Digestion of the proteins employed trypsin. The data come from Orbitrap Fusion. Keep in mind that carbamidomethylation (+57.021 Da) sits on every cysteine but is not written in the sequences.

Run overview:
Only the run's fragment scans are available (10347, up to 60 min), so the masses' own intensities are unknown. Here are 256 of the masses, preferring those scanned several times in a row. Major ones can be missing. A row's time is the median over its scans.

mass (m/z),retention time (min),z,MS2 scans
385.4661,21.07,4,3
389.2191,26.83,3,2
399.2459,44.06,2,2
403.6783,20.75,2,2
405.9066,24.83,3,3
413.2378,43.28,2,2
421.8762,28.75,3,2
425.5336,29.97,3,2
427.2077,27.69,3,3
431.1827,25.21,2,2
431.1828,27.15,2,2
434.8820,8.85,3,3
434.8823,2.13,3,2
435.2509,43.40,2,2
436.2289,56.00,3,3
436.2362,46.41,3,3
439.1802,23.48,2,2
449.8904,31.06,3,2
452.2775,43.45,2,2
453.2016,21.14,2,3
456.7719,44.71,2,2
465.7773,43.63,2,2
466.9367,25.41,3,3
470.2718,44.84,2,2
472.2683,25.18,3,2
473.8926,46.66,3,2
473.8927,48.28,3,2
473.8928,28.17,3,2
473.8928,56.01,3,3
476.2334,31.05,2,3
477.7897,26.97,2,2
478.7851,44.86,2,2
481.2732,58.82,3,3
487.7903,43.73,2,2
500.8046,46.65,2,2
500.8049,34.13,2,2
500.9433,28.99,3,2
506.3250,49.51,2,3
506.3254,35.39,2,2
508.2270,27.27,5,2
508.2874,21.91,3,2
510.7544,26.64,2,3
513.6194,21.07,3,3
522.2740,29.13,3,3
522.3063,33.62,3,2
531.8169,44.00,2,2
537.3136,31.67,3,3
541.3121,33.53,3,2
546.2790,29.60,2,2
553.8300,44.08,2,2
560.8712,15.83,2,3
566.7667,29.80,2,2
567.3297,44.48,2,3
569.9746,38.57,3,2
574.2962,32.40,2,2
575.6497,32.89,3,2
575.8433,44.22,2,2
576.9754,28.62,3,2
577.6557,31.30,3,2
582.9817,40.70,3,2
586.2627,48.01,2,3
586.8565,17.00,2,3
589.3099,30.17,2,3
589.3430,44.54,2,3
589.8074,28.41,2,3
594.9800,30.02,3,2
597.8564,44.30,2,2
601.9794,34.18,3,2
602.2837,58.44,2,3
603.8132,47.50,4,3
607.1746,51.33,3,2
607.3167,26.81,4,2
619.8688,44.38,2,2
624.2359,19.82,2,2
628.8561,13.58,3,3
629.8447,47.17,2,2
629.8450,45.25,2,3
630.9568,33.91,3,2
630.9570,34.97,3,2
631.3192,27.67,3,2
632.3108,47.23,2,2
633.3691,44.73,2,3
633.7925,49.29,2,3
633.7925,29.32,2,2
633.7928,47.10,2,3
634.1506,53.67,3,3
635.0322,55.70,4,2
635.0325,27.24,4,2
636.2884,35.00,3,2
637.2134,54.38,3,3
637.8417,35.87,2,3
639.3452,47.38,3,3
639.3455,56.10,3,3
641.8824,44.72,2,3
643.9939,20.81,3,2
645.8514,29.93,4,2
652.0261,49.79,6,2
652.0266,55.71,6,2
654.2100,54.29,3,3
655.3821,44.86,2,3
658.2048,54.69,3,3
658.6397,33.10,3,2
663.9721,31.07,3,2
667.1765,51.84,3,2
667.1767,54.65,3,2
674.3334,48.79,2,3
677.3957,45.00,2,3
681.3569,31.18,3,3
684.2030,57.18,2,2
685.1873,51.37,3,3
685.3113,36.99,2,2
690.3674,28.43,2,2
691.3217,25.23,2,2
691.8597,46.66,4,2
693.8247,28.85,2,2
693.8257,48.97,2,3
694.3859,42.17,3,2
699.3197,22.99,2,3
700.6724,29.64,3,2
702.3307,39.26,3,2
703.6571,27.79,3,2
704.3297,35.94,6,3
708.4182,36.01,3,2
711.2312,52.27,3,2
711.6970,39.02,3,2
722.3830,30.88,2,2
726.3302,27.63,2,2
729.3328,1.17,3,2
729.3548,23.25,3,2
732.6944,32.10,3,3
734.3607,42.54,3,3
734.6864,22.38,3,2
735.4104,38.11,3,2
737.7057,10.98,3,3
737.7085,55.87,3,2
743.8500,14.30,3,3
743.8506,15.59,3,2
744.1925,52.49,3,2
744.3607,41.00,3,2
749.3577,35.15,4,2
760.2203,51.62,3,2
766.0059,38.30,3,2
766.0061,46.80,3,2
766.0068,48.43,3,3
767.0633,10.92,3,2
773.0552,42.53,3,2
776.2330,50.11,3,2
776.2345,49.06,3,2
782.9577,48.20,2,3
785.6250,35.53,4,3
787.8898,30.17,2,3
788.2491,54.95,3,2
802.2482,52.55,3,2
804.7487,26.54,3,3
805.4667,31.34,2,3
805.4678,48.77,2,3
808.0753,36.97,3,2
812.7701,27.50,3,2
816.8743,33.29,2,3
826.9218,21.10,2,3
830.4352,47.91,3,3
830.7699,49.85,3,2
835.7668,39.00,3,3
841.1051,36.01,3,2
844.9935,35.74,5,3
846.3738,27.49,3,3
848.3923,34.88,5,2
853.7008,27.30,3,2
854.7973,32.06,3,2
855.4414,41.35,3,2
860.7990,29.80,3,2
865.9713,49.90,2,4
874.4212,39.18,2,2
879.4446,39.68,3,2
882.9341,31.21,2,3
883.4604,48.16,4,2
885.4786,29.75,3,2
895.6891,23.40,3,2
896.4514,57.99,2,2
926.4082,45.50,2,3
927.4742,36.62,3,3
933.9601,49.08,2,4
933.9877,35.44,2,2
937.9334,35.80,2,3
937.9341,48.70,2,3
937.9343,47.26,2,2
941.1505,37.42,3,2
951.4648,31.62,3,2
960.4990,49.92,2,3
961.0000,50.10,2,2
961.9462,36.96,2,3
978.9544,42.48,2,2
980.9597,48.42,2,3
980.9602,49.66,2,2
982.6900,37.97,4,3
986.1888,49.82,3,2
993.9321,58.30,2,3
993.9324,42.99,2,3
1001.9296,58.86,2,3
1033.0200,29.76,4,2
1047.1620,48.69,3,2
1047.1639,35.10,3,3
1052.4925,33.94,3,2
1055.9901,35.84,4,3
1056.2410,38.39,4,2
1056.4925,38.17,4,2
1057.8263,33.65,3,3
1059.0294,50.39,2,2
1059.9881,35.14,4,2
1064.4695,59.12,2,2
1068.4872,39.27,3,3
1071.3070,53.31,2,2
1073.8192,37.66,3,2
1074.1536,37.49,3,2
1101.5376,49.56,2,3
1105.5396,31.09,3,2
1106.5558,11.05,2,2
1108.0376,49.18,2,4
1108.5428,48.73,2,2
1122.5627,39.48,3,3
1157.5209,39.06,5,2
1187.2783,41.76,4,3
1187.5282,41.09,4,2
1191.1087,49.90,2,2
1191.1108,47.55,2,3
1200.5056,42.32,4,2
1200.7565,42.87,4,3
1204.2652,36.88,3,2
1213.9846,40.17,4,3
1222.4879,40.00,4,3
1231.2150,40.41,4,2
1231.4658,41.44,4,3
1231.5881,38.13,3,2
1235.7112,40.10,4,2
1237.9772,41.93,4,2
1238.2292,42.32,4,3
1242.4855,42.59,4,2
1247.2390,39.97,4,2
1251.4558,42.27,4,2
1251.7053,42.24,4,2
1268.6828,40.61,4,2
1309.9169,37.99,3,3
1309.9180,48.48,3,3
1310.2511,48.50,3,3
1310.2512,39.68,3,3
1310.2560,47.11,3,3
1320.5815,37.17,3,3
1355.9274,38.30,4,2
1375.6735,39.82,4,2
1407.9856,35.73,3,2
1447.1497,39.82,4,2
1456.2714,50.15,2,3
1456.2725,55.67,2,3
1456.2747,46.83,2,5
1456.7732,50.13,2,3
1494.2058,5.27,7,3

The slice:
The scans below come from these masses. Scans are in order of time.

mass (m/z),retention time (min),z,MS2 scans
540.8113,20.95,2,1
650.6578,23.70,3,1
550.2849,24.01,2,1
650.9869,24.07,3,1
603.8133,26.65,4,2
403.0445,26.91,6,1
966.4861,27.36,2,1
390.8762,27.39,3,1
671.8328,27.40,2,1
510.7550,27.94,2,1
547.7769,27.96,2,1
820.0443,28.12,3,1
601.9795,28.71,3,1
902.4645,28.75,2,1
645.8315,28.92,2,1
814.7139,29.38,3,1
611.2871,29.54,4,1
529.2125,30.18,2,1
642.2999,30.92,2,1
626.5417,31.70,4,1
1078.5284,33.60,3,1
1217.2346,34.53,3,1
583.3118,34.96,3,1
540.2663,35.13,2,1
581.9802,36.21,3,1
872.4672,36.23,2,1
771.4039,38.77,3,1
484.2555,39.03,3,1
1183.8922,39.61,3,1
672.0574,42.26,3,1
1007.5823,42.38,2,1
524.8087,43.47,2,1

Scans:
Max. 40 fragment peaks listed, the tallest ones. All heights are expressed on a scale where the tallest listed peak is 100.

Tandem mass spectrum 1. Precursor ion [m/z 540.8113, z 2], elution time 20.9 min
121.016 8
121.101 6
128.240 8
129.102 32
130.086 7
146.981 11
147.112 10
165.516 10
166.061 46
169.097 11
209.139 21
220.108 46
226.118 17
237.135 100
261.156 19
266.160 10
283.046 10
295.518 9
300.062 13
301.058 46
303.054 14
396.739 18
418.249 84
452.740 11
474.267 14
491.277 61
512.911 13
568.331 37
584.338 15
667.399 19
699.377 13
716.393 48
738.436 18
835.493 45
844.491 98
Putative peptide: VHKIENVNK 0.99
Peaks accounted for: 129.102 y_1-18; 130.086 y_1-17; 147.112 y_1; 209.139 a_2; 237.135 b_2; 261.156 y_2; 266.160 HK internal; 474.267 y_4; 491.277 y_8^2; 716.393 y_6; 844.491 y_7

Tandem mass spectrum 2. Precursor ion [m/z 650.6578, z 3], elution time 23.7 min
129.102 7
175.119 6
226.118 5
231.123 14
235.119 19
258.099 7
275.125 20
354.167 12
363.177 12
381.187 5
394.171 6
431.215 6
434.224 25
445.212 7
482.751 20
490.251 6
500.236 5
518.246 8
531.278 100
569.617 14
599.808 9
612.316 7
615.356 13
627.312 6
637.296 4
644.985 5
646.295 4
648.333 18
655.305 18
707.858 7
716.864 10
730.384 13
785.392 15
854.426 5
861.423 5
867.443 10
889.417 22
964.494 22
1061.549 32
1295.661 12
Putative peptide: DKHHHPHPPHDVNGVAR 0.99
Peaks accounted for: 175.119 y_1; 226.118 b_2-18; 235.119 HP internal; 275.125 HH internal; 363.177 b_3-18; 381.187 b_3; 434.224 y_8^2; 445.212 b_7^2; 482.751 y_9^2; 490.251 a_4; 500.236 b_4-18; 518.246 b_4; 531.278 y_10^2; 569.617 y_15^3; 599.808 y_11^2; 612.316 y_16^3; 615.356 y_6; 627.312 a_5; 637.296 b_5-18; 644.985 precursor-17^3; 648.333 y_12^2; 655.305 b_5; 707.858 y_13-18^2; 716.864 y_13^2; 730.384 y_7; 785.392 y_14^2; 861.423 a_7; 867.443 y_8; 889.417 b_7; 964.494 y_9; 1061.549 y_10; 1295.661 y_12

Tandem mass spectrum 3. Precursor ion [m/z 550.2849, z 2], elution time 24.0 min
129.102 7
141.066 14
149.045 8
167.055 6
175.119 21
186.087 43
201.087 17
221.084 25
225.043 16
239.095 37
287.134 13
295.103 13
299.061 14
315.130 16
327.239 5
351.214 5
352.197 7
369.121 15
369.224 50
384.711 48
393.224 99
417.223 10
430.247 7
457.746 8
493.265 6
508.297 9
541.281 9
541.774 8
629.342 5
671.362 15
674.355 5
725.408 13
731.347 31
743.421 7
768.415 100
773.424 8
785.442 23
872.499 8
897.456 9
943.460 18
Putative peptide: GGAEPYRPPR 0.99
Peaks accounted for: 175.119 y_1; 186.087 b_3; 201.087 AE internal; 287.134 a_4; 315.130 b_4; 351.214 y_3-18; 352.197 y_3-17; 369.224 y_3; 384.711 y_6-17^2; 393.224 y_6^2; 417.223 PYR internal; 457.746 y_7^2; 493.265 y_8^2; 508.297 y_4-17; 541.281 precursor-18^2; 541.774 precursor-17^2; 671.362 y_5-17; 731.347 b_7; 768.415 y_6-17; 785.442 y_6; 897.456 y_7-17

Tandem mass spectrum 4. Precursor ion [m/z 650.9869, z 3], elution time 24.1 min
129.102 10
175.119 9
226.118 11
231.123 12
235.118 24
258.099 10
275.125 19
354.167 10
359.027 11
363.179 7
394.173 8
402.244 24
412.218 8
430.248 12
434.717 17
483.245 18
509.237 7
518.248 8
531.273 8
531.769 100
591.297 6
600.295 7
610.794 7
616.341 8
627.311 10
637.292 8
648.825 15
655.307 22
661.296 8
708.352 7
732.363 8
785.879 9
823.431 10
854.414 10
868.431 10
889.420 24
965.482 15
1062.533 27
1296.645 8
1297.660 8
Relative to scan 2, this peptide measures about 0.99 Da heavier. The peaks in common include that scan's b_4, b_5, b_7 and y_1. Shifted by that mass, divided by the ion's charge: that scan's y_6 to 616.341, y_8 to 868.431, y_8^2 to 434.717, y_9 to 965.482, y_9^2 to 483.245.
Putative peptide: DKHHHPHPPHDVN[+0.9840]GVAR 0.98
Peaks accounted for: 175.119 y_1; 226.118 b_2-18; 235.118 HP internal; 275.125 HH internal; 363.179 b_3-18; 402.244 y_4; 434.717 y_8^2; 483.245 y_9^2; 509.237 HHHP internal; 518.248 b_4; 531.769 y_10^2; 591.297 y_11-18^2; 600.295 y_11^2; 610.794 b_10^2; 616.341 y_6; 627.311 a_5; 637.292 b_5-18; 648.825 y_12^2; 655.307 b_5; 661.296 PPHDVN[+0.9840] internal; 708.352 y_13-18^2; 785.879 y_14^2; 854.414 y_15^2; 868.431 y_8; 889.420 b_7; 965.482 y_9; 1062.533 y_10; 1296.645 y_12; 1297.660 y_12 isotope

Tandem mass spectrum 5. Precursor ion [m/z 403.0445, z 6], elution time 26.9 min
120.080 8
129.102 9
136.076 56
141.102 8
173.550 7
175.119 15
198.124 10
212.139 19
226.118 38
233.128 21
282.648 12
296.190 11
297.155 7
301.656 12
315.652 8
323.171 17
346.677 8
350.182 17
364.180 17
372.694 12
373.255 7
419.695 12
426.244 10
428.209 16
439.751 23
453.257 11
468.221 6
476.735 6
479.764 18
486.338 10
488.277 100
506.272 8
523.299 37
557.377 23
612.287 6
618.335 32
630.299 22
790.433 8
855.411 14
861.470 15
Putative peptide: KHNSYPQPPQPYPAQRPPGPR with an M+1 precursor 0.99
Peaks accounted for: 136.076 Y immonium; 175.119 y_1; 198.124 PQ-28 internal; 226.118 PQ internal; 297.155 PAQ internal; 315.652 b_5^2; 323.171 PQP internal; 364.180 b_6^2; 419.695 b_7-17^2; 426.244 y_4; 428.209 b_7^2; 439.751 y_8^2; 453.257 PAQR internal; 468.221 b_8-17^2; 476.735 b_8^2; 479.764 y_9-17^2; 488.277 y_9^2; 506.272 y_5-17; 523.299 y_5; 612.287 b_5-18; 618.335 y_11^2; 630.299 b_5; 790.433 y_7-17; 855.411 b_7; 861.470 y_8-17

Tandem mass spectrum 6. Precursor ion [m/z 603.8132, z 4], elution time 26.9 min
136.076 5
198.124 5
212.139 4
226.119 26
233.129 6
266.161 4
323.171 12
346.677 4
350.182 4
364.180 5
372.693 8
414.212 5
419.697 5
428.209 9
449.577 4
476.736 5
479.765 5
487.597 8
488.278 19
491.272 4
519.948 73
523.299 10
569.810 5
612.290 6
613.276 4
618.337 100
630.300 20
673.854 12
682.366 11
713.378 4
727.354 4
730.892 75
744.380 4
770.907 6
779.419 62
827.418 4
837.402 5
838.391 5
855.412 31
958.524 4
Putative peptide: KHNSYPQPPQPYPAQRPPGPR 0.99
Peaks accounted for: 136.076 Y immonium; 198.124 PQ-28 internal; 226.119 PQ internal; 266.161 b_2; 323.171 PQP internal; 364.180 b_6^2; 419.697 b_7-17^2; 428.209 b_7^2; 476.736 b_8^2; 479.765 y_9-17^2; 487.597 y_13^3; 488.278 y_9^2; 519.948 y_14^3; 523.299 y_5; 569.810 y_10^2; 612.290 b_5-18; 613.276 b_5-17; 618.337 y_11^2; 630.300 b_5; 673.854 y_12-17^2; 682.366 y_12^2; 713.378 PYPAQR internal; 727.354 b_6; 730.892 y_13^2; 770.907 y_14-17^2; 779.419 y_14^2; 827.418 a_7; 837.402 b_7-18; 838.391 b_7-17; 855.412 b_7; 958.524 y_9-17

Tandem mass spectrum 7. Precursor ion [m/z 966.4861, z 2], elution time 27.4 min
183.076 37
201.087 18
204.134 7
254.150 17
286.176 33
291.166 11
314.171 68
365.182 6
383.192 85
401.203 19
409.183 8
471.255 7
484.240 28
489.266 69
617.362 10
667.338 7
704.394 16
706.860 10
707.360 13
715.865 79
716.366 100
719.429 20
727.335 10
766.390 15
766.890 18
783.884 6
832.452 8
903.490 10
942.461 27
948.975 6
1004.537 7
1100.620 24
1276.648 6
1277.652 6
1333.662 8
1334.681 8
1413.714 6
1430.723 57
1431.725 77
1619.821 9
Putative peptide: [+42.0106]-SALSTPGGGGTTAQSKPTSGK 0.99
Peaks accounted for: 183.076 b_2-18; 201.087 b_2; 204.134 y_2; 286.176 a_3; 291.166 y_3; 314.171 b_3; 383.192 b_4-18; 401.203 b_4; 471.255 y_5-18; 484.240 b_5-18; 489.266 y_5; 617.362 y_6; 667.338 y_15^2; 704.394 y_7; 706.860 y_16-18^2; 707.360 y_16-18^2 isotope; 715.865 y_16^2; 716.366 y_16^2 isotope; 766.390 y_17^2; 766.890 y_17^2 isotope; 832.452 y_8; 903.490 y_9; 1004.537 y_10; 1276.648 y_14; 1277.652 y_14 isotope; 1333.662 y_15; 1430.723 y_16; 1431.725 y_16 isotope

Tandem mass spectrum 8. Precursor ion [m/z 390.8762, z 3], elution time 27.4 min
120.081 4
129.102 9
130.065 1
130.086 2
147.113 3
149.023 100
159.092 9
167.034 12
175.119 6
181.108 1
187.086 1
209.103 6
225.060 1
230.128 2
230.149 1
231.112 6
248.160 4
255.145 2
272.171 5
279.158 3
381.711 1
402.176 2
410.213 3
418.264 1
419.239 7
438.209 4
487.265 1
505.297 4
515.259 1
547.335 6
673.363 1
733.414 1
Putative peptide: HATGAWKFPR 0.99
Peaks accounted for: 120.081 F immonium; 159.092 W immonium; 175.119 y_1; 181.108 a_2; 209.103 b_2; 255.145 y_2-17; 272.171 y_2; 410.213 a_5; 419.239 y_3; 438.209 b_5; 547.335 y_4; 733.414 y_5

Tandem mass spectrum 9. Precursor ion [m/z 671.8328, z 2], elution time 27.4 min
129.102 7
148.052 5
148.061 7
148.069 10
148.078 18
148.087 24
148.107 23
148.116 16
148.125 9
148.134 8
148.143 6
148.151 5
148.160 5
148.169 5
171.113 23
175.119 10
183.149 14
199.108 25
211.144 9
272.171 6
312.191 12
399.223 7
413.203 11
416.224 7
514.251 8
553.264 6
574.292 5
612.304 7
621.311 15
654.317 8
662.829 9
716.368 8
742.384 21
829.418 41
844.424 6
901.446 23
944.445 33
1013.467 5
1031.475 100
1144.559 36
Putative peptide: TPLSDSAPSAGPSR 0.99
Peaks accounted for: 171.113 a_2; 175.119 y_1; 183.149 PL-28 internal; 199.108 b_2; 211.144 PL internal; 312.191 b_3; 399.223 b_4; 413.203 PLSD internal; 416.224 y_4; 514.251 b_5; 574.292 y_6; 612.304 y_13-18^2; 621.311 y_13^2; 654.317 b_7-18; 662.829 precursor-18^2; 742.384 y_8; 829.418 y_9; 944.445 y_10; 1013.467 y_11-18; 1031.475 y_11; 1144.559 y_12

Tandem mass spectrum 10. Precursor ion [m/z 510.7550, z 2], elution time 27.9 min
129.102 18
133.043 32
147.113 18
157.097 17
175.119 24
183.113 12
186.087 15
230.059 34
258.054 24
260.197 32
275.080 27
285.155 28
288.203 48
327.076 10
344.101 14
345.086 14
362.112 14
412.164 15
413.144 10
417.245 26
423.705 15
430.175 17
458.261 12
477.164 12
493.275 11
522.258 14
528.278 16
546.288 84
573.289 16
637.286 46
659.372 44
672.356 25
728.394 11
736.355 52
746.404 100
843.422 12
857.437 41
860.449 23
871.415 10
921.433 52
Putative peptide: VGQVDM[+15.9949]DIK 0.99
Peaks accounted for: 129.102 a_2; 147.113 y_1; 157.097 b_2; 260.197 y_2; 285.155 b_3; 423.705 y_7-18^2; 458.261 y_4-64; 477.164 VDM[+15.9949]D internal; 522.258 y_4; 573.289 y_5-64; 637.286 y_5; 672.356 y_6-64; 736.355 y_6; 857.437 y_8-64; 921.433 y_8

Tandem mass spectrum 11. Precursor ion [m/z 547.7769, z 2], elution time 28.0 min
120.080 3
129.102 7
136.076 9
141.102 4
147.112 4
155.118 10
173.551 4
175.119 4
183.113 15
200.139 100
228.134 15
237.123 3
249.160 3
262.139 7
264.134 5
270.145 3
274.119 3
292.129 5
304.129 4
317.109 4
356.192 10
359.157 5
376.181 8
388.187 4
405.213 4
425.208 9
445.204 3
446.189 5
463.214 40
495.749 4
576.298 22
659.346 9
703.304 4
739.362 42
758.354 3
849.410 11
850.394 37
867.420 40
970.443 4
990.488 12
Putative peptide: NIQYISNDK 0.99
Peaks accounted for: 129.102 y_1-18; 136.076 Y immonium; 147.112 y_1; 200.139 a_2; 228.134 b_2; 262.139 y_2; 264.134 QY-28 internal; 292.129 QY internal; 317.109 SND internal; 356.192 b_3; 359.157 y_3-17; 376.181 y_3; 405.213 IQY internal; 425.208 y_7-18^2; 445.204 y_4-18; 446.189 y_4-17; 463.214 y_4; 576.298 y_5; 739.362 y_6; 849.410 y_7-18; 850.394 y_7-17; 867.420 y_7

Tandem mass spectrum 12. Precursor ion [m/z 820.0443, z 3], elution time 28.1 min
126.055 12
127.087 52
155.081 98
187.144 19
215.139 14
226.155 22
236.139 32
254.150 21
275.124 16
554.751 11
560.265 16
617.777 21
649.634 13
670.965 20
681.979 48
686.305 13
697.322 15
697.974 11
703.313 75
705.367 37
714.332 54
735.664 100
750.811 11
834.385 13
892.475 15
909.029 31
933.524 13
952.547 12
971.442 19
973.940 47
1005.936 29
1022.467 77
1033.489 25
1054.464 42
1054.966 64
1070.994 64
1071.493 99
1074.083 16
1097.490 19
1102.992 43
Putative peptide: GPVPPPMHHHHHGM[+15.9949]GMPYGGVGR 0.45; GPVPPPMHHHHHGMGM[+15.9949]PYGGVGR 0.45
Peaks accounted for (best match): 127.087 a_2; 155.081 b_2; 226.155 a_3; 236.139 b_3-18; 254.150 b_3; 560.265 PPPMH internal; 617.777 y_12^2; 686.305 y_13^2; 697.322 PPPMHH internal; 705.367 y_7; 735.664 y_20^3; 973.940 y_18-64^2; 1005.936 y_18^2; 1022.467 y_19-64^2; 1033.489 y_11-64; 1054.464 y_19^2; 1054.966 y_19^2 isotope; 1070.994 y_20-64^2; 1071.493 y_20-64^2 isotope; 1097.490 y_11; 1102.992 y_20^2

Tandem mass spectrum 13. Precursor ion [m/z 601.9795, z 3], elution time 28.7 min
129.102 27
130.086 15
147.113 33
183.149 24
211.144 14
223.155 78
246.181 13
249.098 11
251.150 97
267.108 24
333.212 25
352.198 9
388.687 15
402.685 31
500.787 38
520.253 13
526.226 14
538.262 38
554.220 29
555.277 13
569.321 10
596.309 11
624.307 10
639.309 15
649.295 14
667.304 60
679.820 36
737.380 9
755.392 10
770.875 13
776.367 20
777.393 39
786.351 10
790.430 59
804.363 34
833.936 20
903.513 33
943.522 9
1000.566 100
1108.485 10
Putative peptide: HLTADEHPLSEQISVK 0.99
Peaks accounted for: 129.102 y_1-18; 130.086 y_1-17; 147.113 y_1; 183.149 PL-28 internal; 211.144 PL internal; 223.155 a_2; 246.181 y_2; 249.098 EH-18 internal; 251.150 b_2; 267.108 EH internal; 333.212 y_3; 352.198 b_3; 402.685 b_7^2; 500.787 y_9^2; 520.253 b_5-18; 538.262 b_5; 555.277 PLSEQ internal; 569.321 y_10^2; 596.309 precursor-17^3; 639.309 a_6; 649.295 b_6-18; 667.304 b_6; 679.820 b_12^2; 770.875 b_14-18^2; 776.367 a_7; 777.393 y_14^2; 786.351 b_7-18; 790.430 y_7; 804.363 b_7; 833.936 y_15^2; 903.513 y_8; 1000.566 y_9

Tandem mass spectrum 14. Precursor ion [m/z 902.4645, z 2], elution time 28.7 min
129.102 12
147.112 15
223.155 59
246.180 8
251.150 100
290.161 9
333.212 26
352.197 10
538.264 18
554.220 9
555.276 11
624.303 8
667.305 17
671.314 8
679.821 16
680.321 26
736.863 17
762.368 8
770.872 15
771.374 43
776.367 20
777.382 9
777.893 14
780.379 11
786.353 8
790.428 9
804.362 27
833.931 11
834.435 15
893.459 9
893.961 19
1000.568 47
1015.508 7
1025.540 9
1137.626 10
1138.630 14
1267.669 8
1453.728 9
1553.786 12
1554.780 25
Same neutral mass as scan 13, at another charge and at about the same time. The peaks in common include scan 13's b_12^2, y_1, y_2, y_3, y_7, y_9, y_14^2 and y_15^2.
Putative peptide: HLTADEHPLSEQISVK 0.99
Peaks accounted for: 129.102 y_1-18; 147.112 y_1; 223.155 a_2; 246.180 y_2; 251.150 b_2; 333.212 y_3; 352.197 b_3; 538.264 b_5; 555.276 PLSEQ internal; 667.305 b_6; 671.314 b_12-17^2; 679.821 b_12^2; 680.321 b_12^2 isotope; 770.872 b_14-18^2; 771.374 b_14-17^2; 776.367 a_7; 777.382 y_14^2; 786.353 b_7-18; 790.428 y_7; 804.362 b_7; 833.931 y_15^2; 834.435 y_15^2 isotope; 893.459 precursor-18^2; 893.961 precursor-17^2; 1000.568 y_9; 1137.626 y_10; 1553.786 y_14

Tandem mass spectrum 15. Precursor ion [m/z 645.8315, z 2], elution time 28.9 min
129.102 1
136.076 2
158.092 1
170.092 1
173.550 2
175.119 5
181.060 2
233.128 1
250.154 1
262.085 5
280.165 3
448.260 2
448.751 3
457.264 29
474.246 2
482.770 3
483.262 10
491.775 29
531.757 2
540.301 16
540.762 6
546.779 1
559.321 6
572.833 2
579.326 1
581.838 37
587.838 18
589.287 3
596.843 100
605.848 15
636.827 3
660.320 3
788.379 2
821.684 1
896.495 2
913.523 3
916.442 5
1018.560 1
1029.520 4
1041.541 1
Putative peptide: IPS[+79.9663]PTRPSLSR 0.99
Peaks accounted for: 158.092 y_1-17; 175.119 y_1; 280.165 y_5^2; 448.260 y_8-18^2; 448.751 y_8-17^2; 457.264 y_8^2; 491.775 y_9-98^2; 531.757 y_9-18^2; 540.301 y_10-98^2; 540.762 y_9^2; 559.321 y_5; 589.287 y_10^2; 596.843 precursor-98^2; 636.827 precursor-18^2; 896.495 y_8-17; 913.523 y_8; 916.442 b_8; 1018.560 b_10-98; 1029.520 b_9

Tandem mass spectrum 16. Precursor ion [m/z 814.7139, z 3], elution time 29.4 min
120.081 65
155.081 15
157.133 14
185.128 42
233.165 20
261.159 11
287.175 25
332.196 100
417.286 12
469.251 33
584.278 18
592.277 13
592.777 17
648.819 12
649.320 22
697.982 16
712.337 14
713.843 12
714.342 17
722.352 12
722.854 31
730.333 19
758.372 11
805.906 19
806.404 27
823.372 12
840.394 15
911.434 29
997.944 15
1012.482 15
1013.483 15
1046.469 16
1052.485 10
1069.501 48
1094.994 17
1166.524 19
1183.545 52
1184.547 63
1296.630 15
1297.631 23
Putative peptide: GPVPPPMHHHHHGMGMPYGGVGR 0.60; something unlisted 0.40
Peaks accounted for: 155.081 b_2; 730.333 y_20^3; 997.944 y_18^2; 1046.469 y_19^2; 1069.501 b_10-18; 1094.994 y_20^2; 1184.547 y_22-17^2
Probably co-isolated: LAFLNGTAQQDHNAK (2+, m/z 814.41): 185.128 b_2; 332.196 b_3; 469.251 y_4; 584.278 y_5; 712.337 y_6; 840.394 y_7; 911.434 y_8; 1012.482 y_9; 1183.545 y_11; 1296.630 b_12

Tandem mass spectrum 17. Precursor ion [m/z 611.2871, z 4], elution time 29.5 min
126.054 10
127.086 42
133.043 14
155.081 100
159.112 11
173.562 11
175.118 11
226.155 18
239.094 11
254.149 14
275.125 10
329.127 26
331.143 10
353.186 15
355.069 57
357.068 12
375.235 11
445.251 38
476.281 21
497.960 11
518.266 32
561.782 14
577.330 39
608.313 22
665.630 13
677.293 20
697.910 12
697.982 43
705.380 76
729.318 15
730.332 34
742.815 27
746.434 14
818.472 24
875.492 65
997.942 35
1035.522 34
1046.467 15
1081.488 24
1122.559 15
Putative peptide: GPVPPPMHHHHHGMGMPYGGVGR 0.90
Peaks accounted for: 127.086 a_2; 155.081 b_2; 175.118 y_1; 226.155 a_3; 254.149 b_3; 275.125 HH internal; 353.186 y_7^2; 445.251 y_5; 608.313 y_6; 665.630 y_18^3; 697.982 y_19^3; 730.332 y_20^3; 997.942 y_18^2; 1046.467 y_19^2; 1081.488 y_11

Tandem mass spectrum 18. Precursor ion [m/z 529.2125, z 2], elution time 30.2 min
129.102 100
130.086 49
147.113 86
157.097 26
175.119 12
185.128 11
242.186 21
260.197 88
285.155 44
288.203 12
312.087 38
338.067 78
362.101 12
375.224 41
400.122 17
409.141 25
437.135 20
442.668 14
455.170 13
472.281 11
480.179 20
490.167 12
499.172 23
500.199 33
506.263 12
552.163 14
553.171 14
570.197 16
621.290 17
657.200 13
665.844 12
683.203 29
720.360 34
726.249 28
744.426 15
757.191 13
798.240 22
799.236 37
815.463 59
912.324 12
Putative peptide: not identified

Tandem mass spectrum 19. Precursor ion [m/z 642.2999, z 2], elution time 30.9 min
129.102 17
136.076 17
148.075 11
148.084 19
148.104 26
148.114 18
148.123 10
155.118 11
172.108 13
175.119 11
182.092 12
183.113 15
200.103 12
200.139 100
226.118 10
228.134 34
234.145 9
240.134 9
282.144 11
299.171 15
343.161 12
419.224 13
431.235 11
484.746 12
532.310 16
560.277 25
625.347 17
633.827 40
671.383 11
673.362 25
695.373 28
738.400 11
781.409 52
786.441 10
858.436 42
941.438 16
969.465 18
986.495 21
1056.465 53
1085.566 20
Putative peptide: NIDCPSSYISK 0.99
Peaks accounted for: 129.102 y_1-18; 136.076 Y immonium; 200.139 a_2; 228.134 b_2; 234.145 y_2; 343.161 b_3; 781.409 y_7; 941.438 y_8; 1056.465 y_9
Probably co-isolated: QAVQYYLNGTK (2+, m/z 642.83): 200.103 b_2; 299.171 b_3; 419.224 y_4; 532.310 y_5; 695.373 y_6; 858.436 y_7; 986.495 y_8; 1085.566 y_9

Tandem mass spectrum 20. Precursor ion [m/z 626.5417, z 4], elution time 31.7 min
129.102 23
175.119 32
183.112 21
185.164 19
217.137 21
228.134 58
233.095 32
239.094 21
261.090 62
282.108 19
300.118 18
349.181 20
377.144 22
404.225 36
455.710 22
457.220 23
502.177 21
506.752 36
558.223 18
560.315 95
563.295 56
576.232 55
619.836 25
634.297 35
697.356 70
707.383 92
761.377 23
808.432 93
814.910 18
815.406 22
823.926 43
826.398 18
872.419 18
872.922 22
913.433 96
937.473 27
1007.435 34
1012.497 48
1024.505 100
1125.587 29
Putative peptide: MELSDPSDSDSTILVSEPCHKR 0.99
Peaks accounted for: 175.119 y_1; 233.095 a_2; 261.090 b_2; 282.108 SDP-18 internal; 300.118 SDP internal; 349.181 y_5^2; 457.220 y_7^2; 502.177 PSDSD internal; 506.752 y_8^2; 558.223 b_5-18; 563.295 y_9^2; 576.232 b_5; 619.836 y_10^2; 697.356 y_5; 814.910 y_14^2; 815.406 y_14^2 isotope; 826.398 y_6; 872.419 y_15^2; 872.922 y_15^2 isotope; 913.433 y_7; 1012.497 y_8; 1125.587 y_9

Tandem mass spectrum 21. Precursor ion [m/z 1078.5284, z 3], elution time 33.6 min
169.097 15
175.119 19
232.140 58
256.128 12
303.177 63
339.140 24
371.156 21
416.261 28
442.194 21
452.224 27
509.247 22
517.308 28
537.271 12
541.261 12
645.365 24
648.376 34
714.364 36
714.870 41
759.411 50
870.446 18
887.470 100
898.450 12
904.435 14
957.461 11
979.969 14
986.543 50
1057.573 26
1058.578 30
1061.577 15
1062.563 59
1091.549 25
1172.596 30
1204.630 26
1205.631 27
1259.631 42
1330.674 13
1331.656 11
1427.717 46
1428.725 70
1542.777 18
Putative peptide: NSHLGPPTSTVISDQSANPASDAVQNQTLAGR 0.99
Peaks accounted for: 169.097 PA internal; 175.119 y_1; 232.140 y_2; 256.128 PAS internal; 303.177 y_3; 339.140 b_3; 371.156 PASD internal; 416.261 y_4; 442.194 PASDA internal; 452.224 b_4; 509.247 b_5; 517.308 y_5; 537.271 b_11-18^2; 541.261 PASDAV internal; 645.365 y_6; 714.364 y_14^2; 714.870 y_14^2 isotope; 759.411 y_7; 870.446 y_8-17; 887.470 y_8; 986.543 y_9; 1057.573 y_10; 1058.578 y_10 isotope; 1091.549 b_11; 1172.596 y_11; 1204.630 b_12; 1205.631 b_12 isotope; 1259.631 y_12; 1330.674 y_13; 1427.717 y_14; 1428.725 y_14 isotope

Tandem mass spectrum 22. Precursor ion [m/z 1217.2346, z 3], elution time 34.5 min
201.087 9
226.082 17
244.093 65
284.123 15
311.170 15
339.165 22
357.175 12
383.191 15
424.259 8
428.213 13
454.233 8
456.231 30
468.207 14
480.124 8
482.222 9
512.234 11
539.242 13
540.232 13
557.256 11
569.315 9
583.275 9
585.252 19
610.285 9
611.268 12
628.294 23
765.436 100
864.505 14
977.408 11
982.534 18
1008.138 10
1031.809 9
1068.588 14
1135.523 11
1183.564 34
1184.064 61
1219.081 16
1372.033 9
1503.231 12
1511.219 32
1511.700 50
Putative peptide: ENIEAAPGEVSDAPPTKQDDEEEEGFVPVISHGR with an M+1 precursor 0.90
Peaks accounted for: 201.087 EA internal; 226.082 b_2-18; 244.093 b_2; 284.123 PGE internal; 339.165 b_3-18; 357.175 b_3; 383.191 PGEV internal; 428.213 NIEA internal; 456.231 y_4; 468.207 b_4-18; 539.242 b_5-18; 540.232 b_5-17; 557.256 b_5; 569.315 y_5; 585.252 PGEVSD internal; 610.285 b_6-18; 611.268 b_6-17; 628.294 b_6; 765.436 y_7; 864.505 y_8; 1068.588 y_10; 1183.564 y_21^2; 1184.064 y_21^2 isotope; 1219.081 y_22^2; 1511.219 y_28^2

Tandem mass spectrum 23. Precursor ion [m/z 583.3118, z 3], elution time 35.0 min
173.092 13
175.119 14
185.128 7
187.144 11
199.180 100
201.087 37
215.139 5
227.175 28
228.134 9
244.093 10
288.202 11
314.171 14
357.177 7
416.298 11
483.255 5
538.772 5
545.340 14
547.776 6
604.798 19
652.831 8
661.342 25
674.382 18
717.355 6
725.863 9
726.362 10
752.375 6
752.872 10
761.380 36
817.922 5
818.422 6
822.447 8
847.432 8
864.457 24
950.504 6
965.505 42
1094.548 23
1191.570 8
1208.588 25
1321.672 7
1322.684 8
Putative peptide: IIAELNETW[+3.9949]EEKLR 0.90
Peaks accounted for: 173.092 AE-28 internal; 175.119 y_1; 185.128 IA internal; 199.180 a_2; 201.087 AE internal; 227.175 b_2; 228.134 LN internal; 244.093 NE internal; 288.202 y_2; 314.171 IAE internal; 357.177 ELN internal; 416.298 y_3; 483.255 y_7^2; 538.772 y_8-18^2; 545.340 y_4; 547.776 y_8^2; 604.798 y_9^2; 652.831 y_10-17^2; 661.342 y_10^2; 674.382 y_5; 717.355 y_11-17^2; 725.863 y_11^2; 726.362 y_11^2 isotope; 752.375 y_12-18^2; 752.872 y_12-17^2; 761.380 y_12^2; 817.922 y_13^2; 818.422 y_13^2 isotope; 847.432 y_6-17; 864.457 y_6; 965.505 y_7; 1094.548 y_8; 1191.570 y_9-17; 1208.588 y_9; 1321.672 y_10; 1322.684 y_10 isotope

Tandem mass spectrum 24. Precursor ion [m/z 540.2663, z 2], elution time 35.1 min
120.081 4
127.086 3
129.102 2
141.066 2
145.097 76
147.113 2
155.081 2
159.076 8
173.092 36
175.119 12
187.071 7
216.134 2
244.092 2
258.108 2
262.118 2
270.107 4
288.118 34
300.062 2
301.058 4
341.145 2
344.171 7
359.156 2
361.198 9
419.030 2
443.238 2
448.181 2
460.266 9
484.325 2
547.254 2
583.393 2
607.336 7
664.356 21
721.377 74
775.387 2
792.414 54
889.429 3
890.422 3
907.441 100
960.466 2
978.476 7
Putative peptide: TADAGGFVWR 0.99
Peaks accounted for: 120.081 F immonium; 145.097 a_2; 155.081 b_2-18; 159.076 AD-28 internal; 173.092 b_2; 175.119 y_1; 187.071 AD internal; 244.092 DAG internal; 258.108 ADA internal; 262.118 GGF internal; 270.107 b_3-18; 288.118 b_3; 341.145 b_4-18; 344.171 y_2-17; 359.156 b_4; 361.198 y_2; 443.238 y_3-17; 460.266 y_3; 607.336 y_4; 664.356 y_5; 721.377 y_6; 775.387 y_7-17; 792.414 y_7; 889.429 y_8-18; 890.422 y_8-17; 907.441 y_8; 960.466 y_9-18; 978.476 y_9

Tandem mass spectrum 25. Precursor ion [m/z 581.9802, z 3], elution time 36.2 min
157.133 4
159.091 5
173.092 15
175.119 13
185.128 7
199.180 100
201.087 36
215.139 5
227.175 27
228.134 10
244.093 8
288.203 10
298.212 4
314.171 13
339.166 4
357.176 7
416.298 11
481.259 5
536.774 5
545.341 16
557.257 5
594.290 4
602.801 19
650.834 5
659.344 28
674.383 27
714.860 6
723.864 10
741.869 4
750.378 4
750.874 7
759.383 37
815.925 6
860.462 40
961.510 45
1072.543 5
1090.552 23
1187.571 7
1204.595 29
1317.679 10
Relative to scan 23, this peptide measures about 3.99 Da lighter. Shared peaks include scan 23's b_2, y_1, y_2, y_3, y_4 and y_5. Shifted by that mass, divided by the ion's charge: that scan's y_6 to 860.462, y_7 to 961.510, y_7^2 to 481.259, y_8 to 1090.552, y_9 to 1204.595.
Putative peptide: IIAELNETWEEKLR 0.99
Peaks accounted for: 157.133 IA-28 internal; 159.091 W immonium; 173.092 AE-28 internal; 175.119 y_1; 185.128 IA internal; 199.180 a_2; 201.087 AE internal; 227.175 b_2; 228.134 LN internal; 244.093 NE internal; 288.203 y_2; 298.212 b_3; 314.171 IAE internal; 339.166 ELN-18 internal; 357.176 ELN internal; 416.298 y_3; 481.259 y_7^2; 536.774 y_8-18^2; 545.341 y_4; 594.290 y_9-17^2; 602.801 y_9^2; 650.834 y_10-17^2; 659.344 y_10^2; 674.383 y_5; 714.860 y_11-18^2; 723.864 y_11^2; 750.378 y_12-18^2; 750.874 y_12-17^2; 759.383 y_12^2; 815.925 y_13^2; 860.462 y_6; 961.510 y_7; 1072.543 y_8-18; 1090.552 y_8; 1187.571 y_9-17; 1204.595 y_9; 1317.679 y_10

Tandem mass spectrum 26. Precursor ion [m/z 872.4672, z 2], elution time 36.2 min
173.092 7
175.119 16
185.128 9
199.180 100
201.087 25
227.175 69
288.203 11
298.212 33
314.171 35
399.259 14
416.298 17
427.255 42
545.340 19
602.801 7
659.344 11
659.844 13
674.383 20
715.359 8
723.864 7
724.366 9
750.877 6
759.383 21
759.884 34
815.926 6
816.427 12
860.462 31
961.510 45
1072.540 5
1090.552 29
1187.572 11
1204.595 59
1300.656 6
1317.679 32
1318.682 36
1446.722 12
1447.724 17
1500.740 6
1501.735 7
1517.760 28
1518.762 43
Same neutral mass as scan 25, at another charge and at about the same time. Shared peaks include that scan's y_8, y_9, y_9^2, y_10, y_10^2, y_11^2, y_12^2 and y_13^2.
Putative peptide: IIAELNETWEEKLR 0.99
Peaks accounted for: 173.092 AE-28 internal; 175.119 y_1; 185.128 IA internal; 199.180 a_2; 201.087 AE internal; 227.175 b_2; 288.203 y_2; 298.212 b_3; 314.171 IAE internal; 399.259 a_4; 416.298 y_3; 427.255 b_4; 545.340 y_4; 602.801 y_9^2; 659.344 y_10^2; 659.844 y_10^2 isotope; 674.383 y_5; 723.864 y_11^2; 724.366 y_11^2 isotope; 759.383 y_12^2; 759.884 y_12^2 isotope; 815.926 y_13^2; 860.462 y_6; 961.510 y_7; 1072.540 y_8-18; 1090.552 y_8; 1187.572 y_9-17; 1204.595 y_9; 1300.656 y_10-17; 1317.679 y_10; 1318.682 y_10 isotope; 1446.722 y_11; 1447.724 y_11 isotope; 1500.740 y_12-17; 1501.735 y_12-17 isotope; 1517.760 y_12; 1518.762 y_12 isotope

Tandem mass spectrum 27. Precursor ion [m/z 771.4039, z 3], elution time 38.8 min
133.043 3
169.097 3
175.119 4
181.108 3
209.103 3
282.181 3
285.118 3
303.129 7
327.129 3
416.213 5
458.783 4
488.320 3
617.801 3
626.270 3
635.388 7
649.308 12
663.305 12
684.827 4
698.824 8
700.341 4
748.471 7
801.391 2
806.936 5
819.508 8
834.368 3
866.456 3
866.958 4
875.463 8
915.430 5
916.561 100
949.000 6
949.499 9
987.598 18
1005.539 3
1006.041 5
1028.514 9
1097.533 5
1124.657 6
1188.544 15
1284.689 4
Putative peptide: SSQLFHTNLCHAPALFLLSR 0.99
Peaks accounted for: 133.043 C(cam) immonium; 169.097 AP internal; 175.119 y_1; 181.108 HA-28 internal; 209.103 HA internal; 282.181 PAL internal; 285.118 b_3-18; 303.129 b_3; 416.213 b_4; 458.783 y_8^2; 488.320 y_4; 635.388 y_5; 663.305 b_11^2; 698.824 b_12^2; 700.341 b_6; 748.471 y_6; 801.391 b_7; 806.936 y_14^2; 819.508 y_7; 866.456 y_15-18^2; 866.958 y_15-17^2; 875.463 y_15^2; 915.430 b_8; 916.561 y_8; 949.000 y_16^2; 949.499 y_16^2 isotope; 987.598 y_9; 1005.539 y_17^2; 1006.041 y_17^2 isotope; 1028.514 b_9; 1124.657 y_10; 1188.544 b_10; 1284.689 y_11

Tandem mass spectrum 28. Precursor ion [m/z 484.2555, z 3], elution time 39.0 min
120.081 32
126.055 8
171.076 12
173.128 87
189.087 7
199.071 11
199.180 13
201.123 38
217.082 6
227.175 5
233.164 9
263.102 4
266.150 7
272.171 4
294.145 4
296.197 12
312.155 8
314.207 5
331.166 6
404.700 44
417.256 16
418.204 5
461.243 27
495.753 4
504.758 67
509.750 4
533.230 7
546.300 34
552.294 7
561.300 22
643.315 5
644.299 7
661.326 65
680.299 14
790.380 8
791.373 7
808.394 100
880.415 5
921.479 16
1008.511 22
Putative peptide: ESLLSLFDENRK 0.99
Peaks accounted for: 120.081 F immonium; 173.128 SL-28 internal; 189.087 a_2; 199.071 b_2-18; 199.180 LL-28 internal; 201.123 SL internal; 217.082 b_2; 227.175 LL internal; 263.102 FD internal; 296.197 SLL-18 internal; 312.155 b_3-18; 314.207 SLL internal; 331.166 y_5^2; 404.700 y_6^2; 417.256 y_3; 461.243 y_7^2; 495.753 y_8-18^2; 504.758 y_8^2; 546.300 y_4; 552.294 y_9-18^2; 561.300 y_9^2; 643.315 y_5-18; 644.299 y_5-17; 661.326 y_5; 790.380 y_6-18; 791.373 y_6-17; 808.394 y_6; 921.479 y_7; 1008.511 y_8

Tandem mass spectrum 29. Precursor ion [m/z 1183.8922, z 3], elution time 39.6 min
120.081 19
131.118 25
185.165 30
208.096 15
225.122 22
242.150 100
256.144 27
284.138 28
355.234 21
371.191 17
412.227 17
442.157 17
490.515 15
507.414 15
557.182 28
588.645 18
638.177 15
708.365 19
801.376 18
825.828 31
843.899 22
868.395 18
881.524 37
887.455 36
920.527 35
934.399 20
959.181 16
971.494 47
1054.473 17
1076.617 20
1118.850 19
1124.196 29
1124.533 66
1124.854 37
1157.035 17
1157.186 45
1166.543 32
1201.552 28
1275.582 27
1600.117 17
Putative peptide: LQLQEFFDQAPDNDDPNFEHQTPNLLAHQK 0.60; something unlisted 0.40
Peaks accounted for: 120.081 F immonium; 225.122 b_2-17; 242.150 b_2; 355.234 b_3; 371.191 LQE internal; 412.227 y_3; 442.157 PDND internal; 557.182 PDNDD internal; 708.365 y_12^2; 887.455 y_15^2; 920.527 y_8; 1157.035 y_20-17^2

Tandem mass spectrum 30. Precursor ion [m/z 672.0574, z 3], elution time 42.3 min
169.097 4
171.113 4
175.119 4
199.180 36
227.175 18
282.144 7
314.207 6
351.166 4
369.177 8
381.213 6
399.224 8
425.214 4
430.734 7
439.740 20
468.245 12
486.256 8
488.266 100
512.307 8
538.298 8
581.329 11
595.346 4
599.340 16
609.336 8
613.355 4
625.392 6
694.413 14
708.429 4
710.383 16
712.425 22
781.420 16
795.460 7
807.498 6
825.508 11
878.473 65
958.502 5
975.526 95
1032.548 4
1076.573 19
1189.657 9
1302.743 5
Putative peptide: IISPTTVLLTPPATALSYR 0.99
Peaks accounted for: 169.097 PA internal; 175.119 y_1; 199.180 a_2; 227.175 b_2; 314.207 b_3; 399.224 ISPT internal; 425.214 y_3; 430.734 y_8-18^2; 439.740 y_8^2; 488.266 y_9^2; 512.307 b_5; 538.298 y_4; 595.346 b_6-18; 609.336 y_5; 613.355 b_6; 625.392 PTTVLL internal; 694.413 b_7-18; 710.383 y_6; 712.425 b_7; 781.420 y_7; 807.498 b_8-18; 825.508 b_8; 878.473 y_8; 958.502 y_9-17; 975.526 y_9; 1076.573 y_10; 1189.657 y_11; 1302.743 y_12

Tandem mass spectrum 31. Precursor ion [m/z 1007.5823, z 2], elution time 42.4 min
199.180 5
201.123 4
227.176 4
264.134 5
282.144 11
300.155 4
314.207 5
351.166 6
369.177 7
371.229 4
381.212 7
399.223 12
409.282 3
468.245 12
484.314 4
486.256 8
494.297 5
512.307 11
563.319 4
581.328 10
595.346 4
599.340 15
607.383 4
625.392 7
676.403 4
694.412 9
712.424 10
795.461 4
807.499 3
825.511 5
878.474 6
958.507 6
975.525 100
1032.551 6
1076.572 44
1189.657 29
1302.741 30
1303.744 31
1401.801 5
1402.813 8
Same neutral mass as scan 30, at another charge and at about the same time. Shared peaks include scan 30's b_5, b_7, b_8, y_8, y_9, y_10, y_11 and y_12.
Putative peptide: IISPTTVLLTPPATALSYR 0.99
Peaks accounted for: 199.180 a_2; 201.123 IS internal; 227.176 b_2; 282.144 PTT-18 internal; 300.155 PTT internal; 314.207 b_3; 399.223 ISPT internal; 484.314 a_5; 494.297 b_5-18; 512.307 b_5; 595.346 b_6-18; 625.392 PTTVLL internal; 694.412 b_7-18; 712.424 b_7; 807.499 b_8-18; 825.511 b_8; 878.474 y_8; 958.507 y_9-17; 975.525 y_9; 1076.572 y_10; 1189.657 y_11; 1302.741 y_12; 1303.744 y_12 isotope; 1401.801 y_13; 1402.813 y_13 isotope

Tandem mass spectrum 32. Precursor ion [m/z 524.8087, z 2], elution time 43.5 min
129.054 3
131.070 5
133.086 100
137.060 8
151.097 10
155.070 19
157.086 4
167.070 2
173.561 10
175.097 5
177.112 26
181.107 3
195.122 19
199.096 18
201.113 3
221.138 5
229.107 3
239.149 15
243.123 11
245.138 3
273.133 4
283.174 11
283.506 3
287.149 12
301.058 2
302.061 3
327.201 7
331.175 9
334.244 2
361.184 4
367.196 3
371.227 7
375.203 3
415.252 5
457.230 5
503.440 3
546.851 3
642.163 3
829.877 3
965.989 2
Putative peptide: unassigned

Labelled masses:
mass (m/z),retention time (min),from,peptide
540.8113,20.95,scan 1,VHKIENVNK
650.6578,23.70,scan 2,DKHHHPHPPHDVNGVAR
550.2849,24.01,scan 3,GGAEPYRPPR
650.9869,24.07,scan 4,DKHHHPHPPHDVN[+0.9840]GVAR
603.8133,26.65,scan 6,KHNSYPQPPQPYPAQRPPGPR
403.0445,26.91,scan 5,KHNSYPQPPQPYPAQRPPGPR with an M+1 precursor
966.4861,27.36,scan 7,[+42.0106]-SALSTPGGGGTTAQSKPTSGK
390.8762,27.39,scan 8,HATGAWKFPR
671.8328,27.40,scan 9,TPLSDSAPSAGPSR
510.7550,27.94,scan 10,VGQVDM[+15.9949]DIK
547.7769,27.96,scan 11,NIQYISNDK
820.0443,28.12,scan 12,GPVPPPMHHHHHGM[+15.9949]GMPYGGVGR (site uncertain)
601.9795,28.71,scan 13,HLTADEHPLSEQISVK
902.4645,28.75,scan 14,HLTADEHPLSEQISVK
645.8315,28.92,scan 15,IPS[+79.9663]PTRPSLSR
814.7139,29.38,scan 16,GPVPPPMHHHHHGMGMPYGGVGR (uncertain)
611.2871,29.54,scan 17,GPVPPPMHHHHHGMGMPYGGVGR
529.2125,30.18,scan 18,unassigned
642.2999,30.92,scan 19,NIDCPSSYISK
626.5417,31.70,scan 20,MELSDPSDSDSTILVSEPCHKR
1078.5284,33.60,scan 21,NSHLGPPTSTVISDQSANPASDAVQNQTLAGR
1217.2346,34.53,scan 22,ENIEAAPGEVSDAPPTKQDDEEEEGFVPVISHGR with an M+1 precursor
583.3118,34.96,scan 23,IIAELNETW[+3.9949]EEKLR
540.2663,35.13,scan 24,TADAGGFVWR
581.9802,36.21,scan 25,IIAELNETWEEKLR
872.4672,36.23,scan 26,IIAELNETWEEKLR
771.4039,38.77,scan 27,SSQLFHTNLCHAPALFLLSR
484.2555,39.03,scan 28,ESLLSLFDENRK
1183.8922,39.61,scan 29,LQLQEFFDQAPDNDDPNFEHQTPNLLAHQK (uncertain)
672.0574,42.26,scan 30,IISPTTVLLTPPATALSYR
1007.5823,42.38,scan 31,IISPTTVLLTPPATALSYR
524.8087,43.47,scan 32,unassigned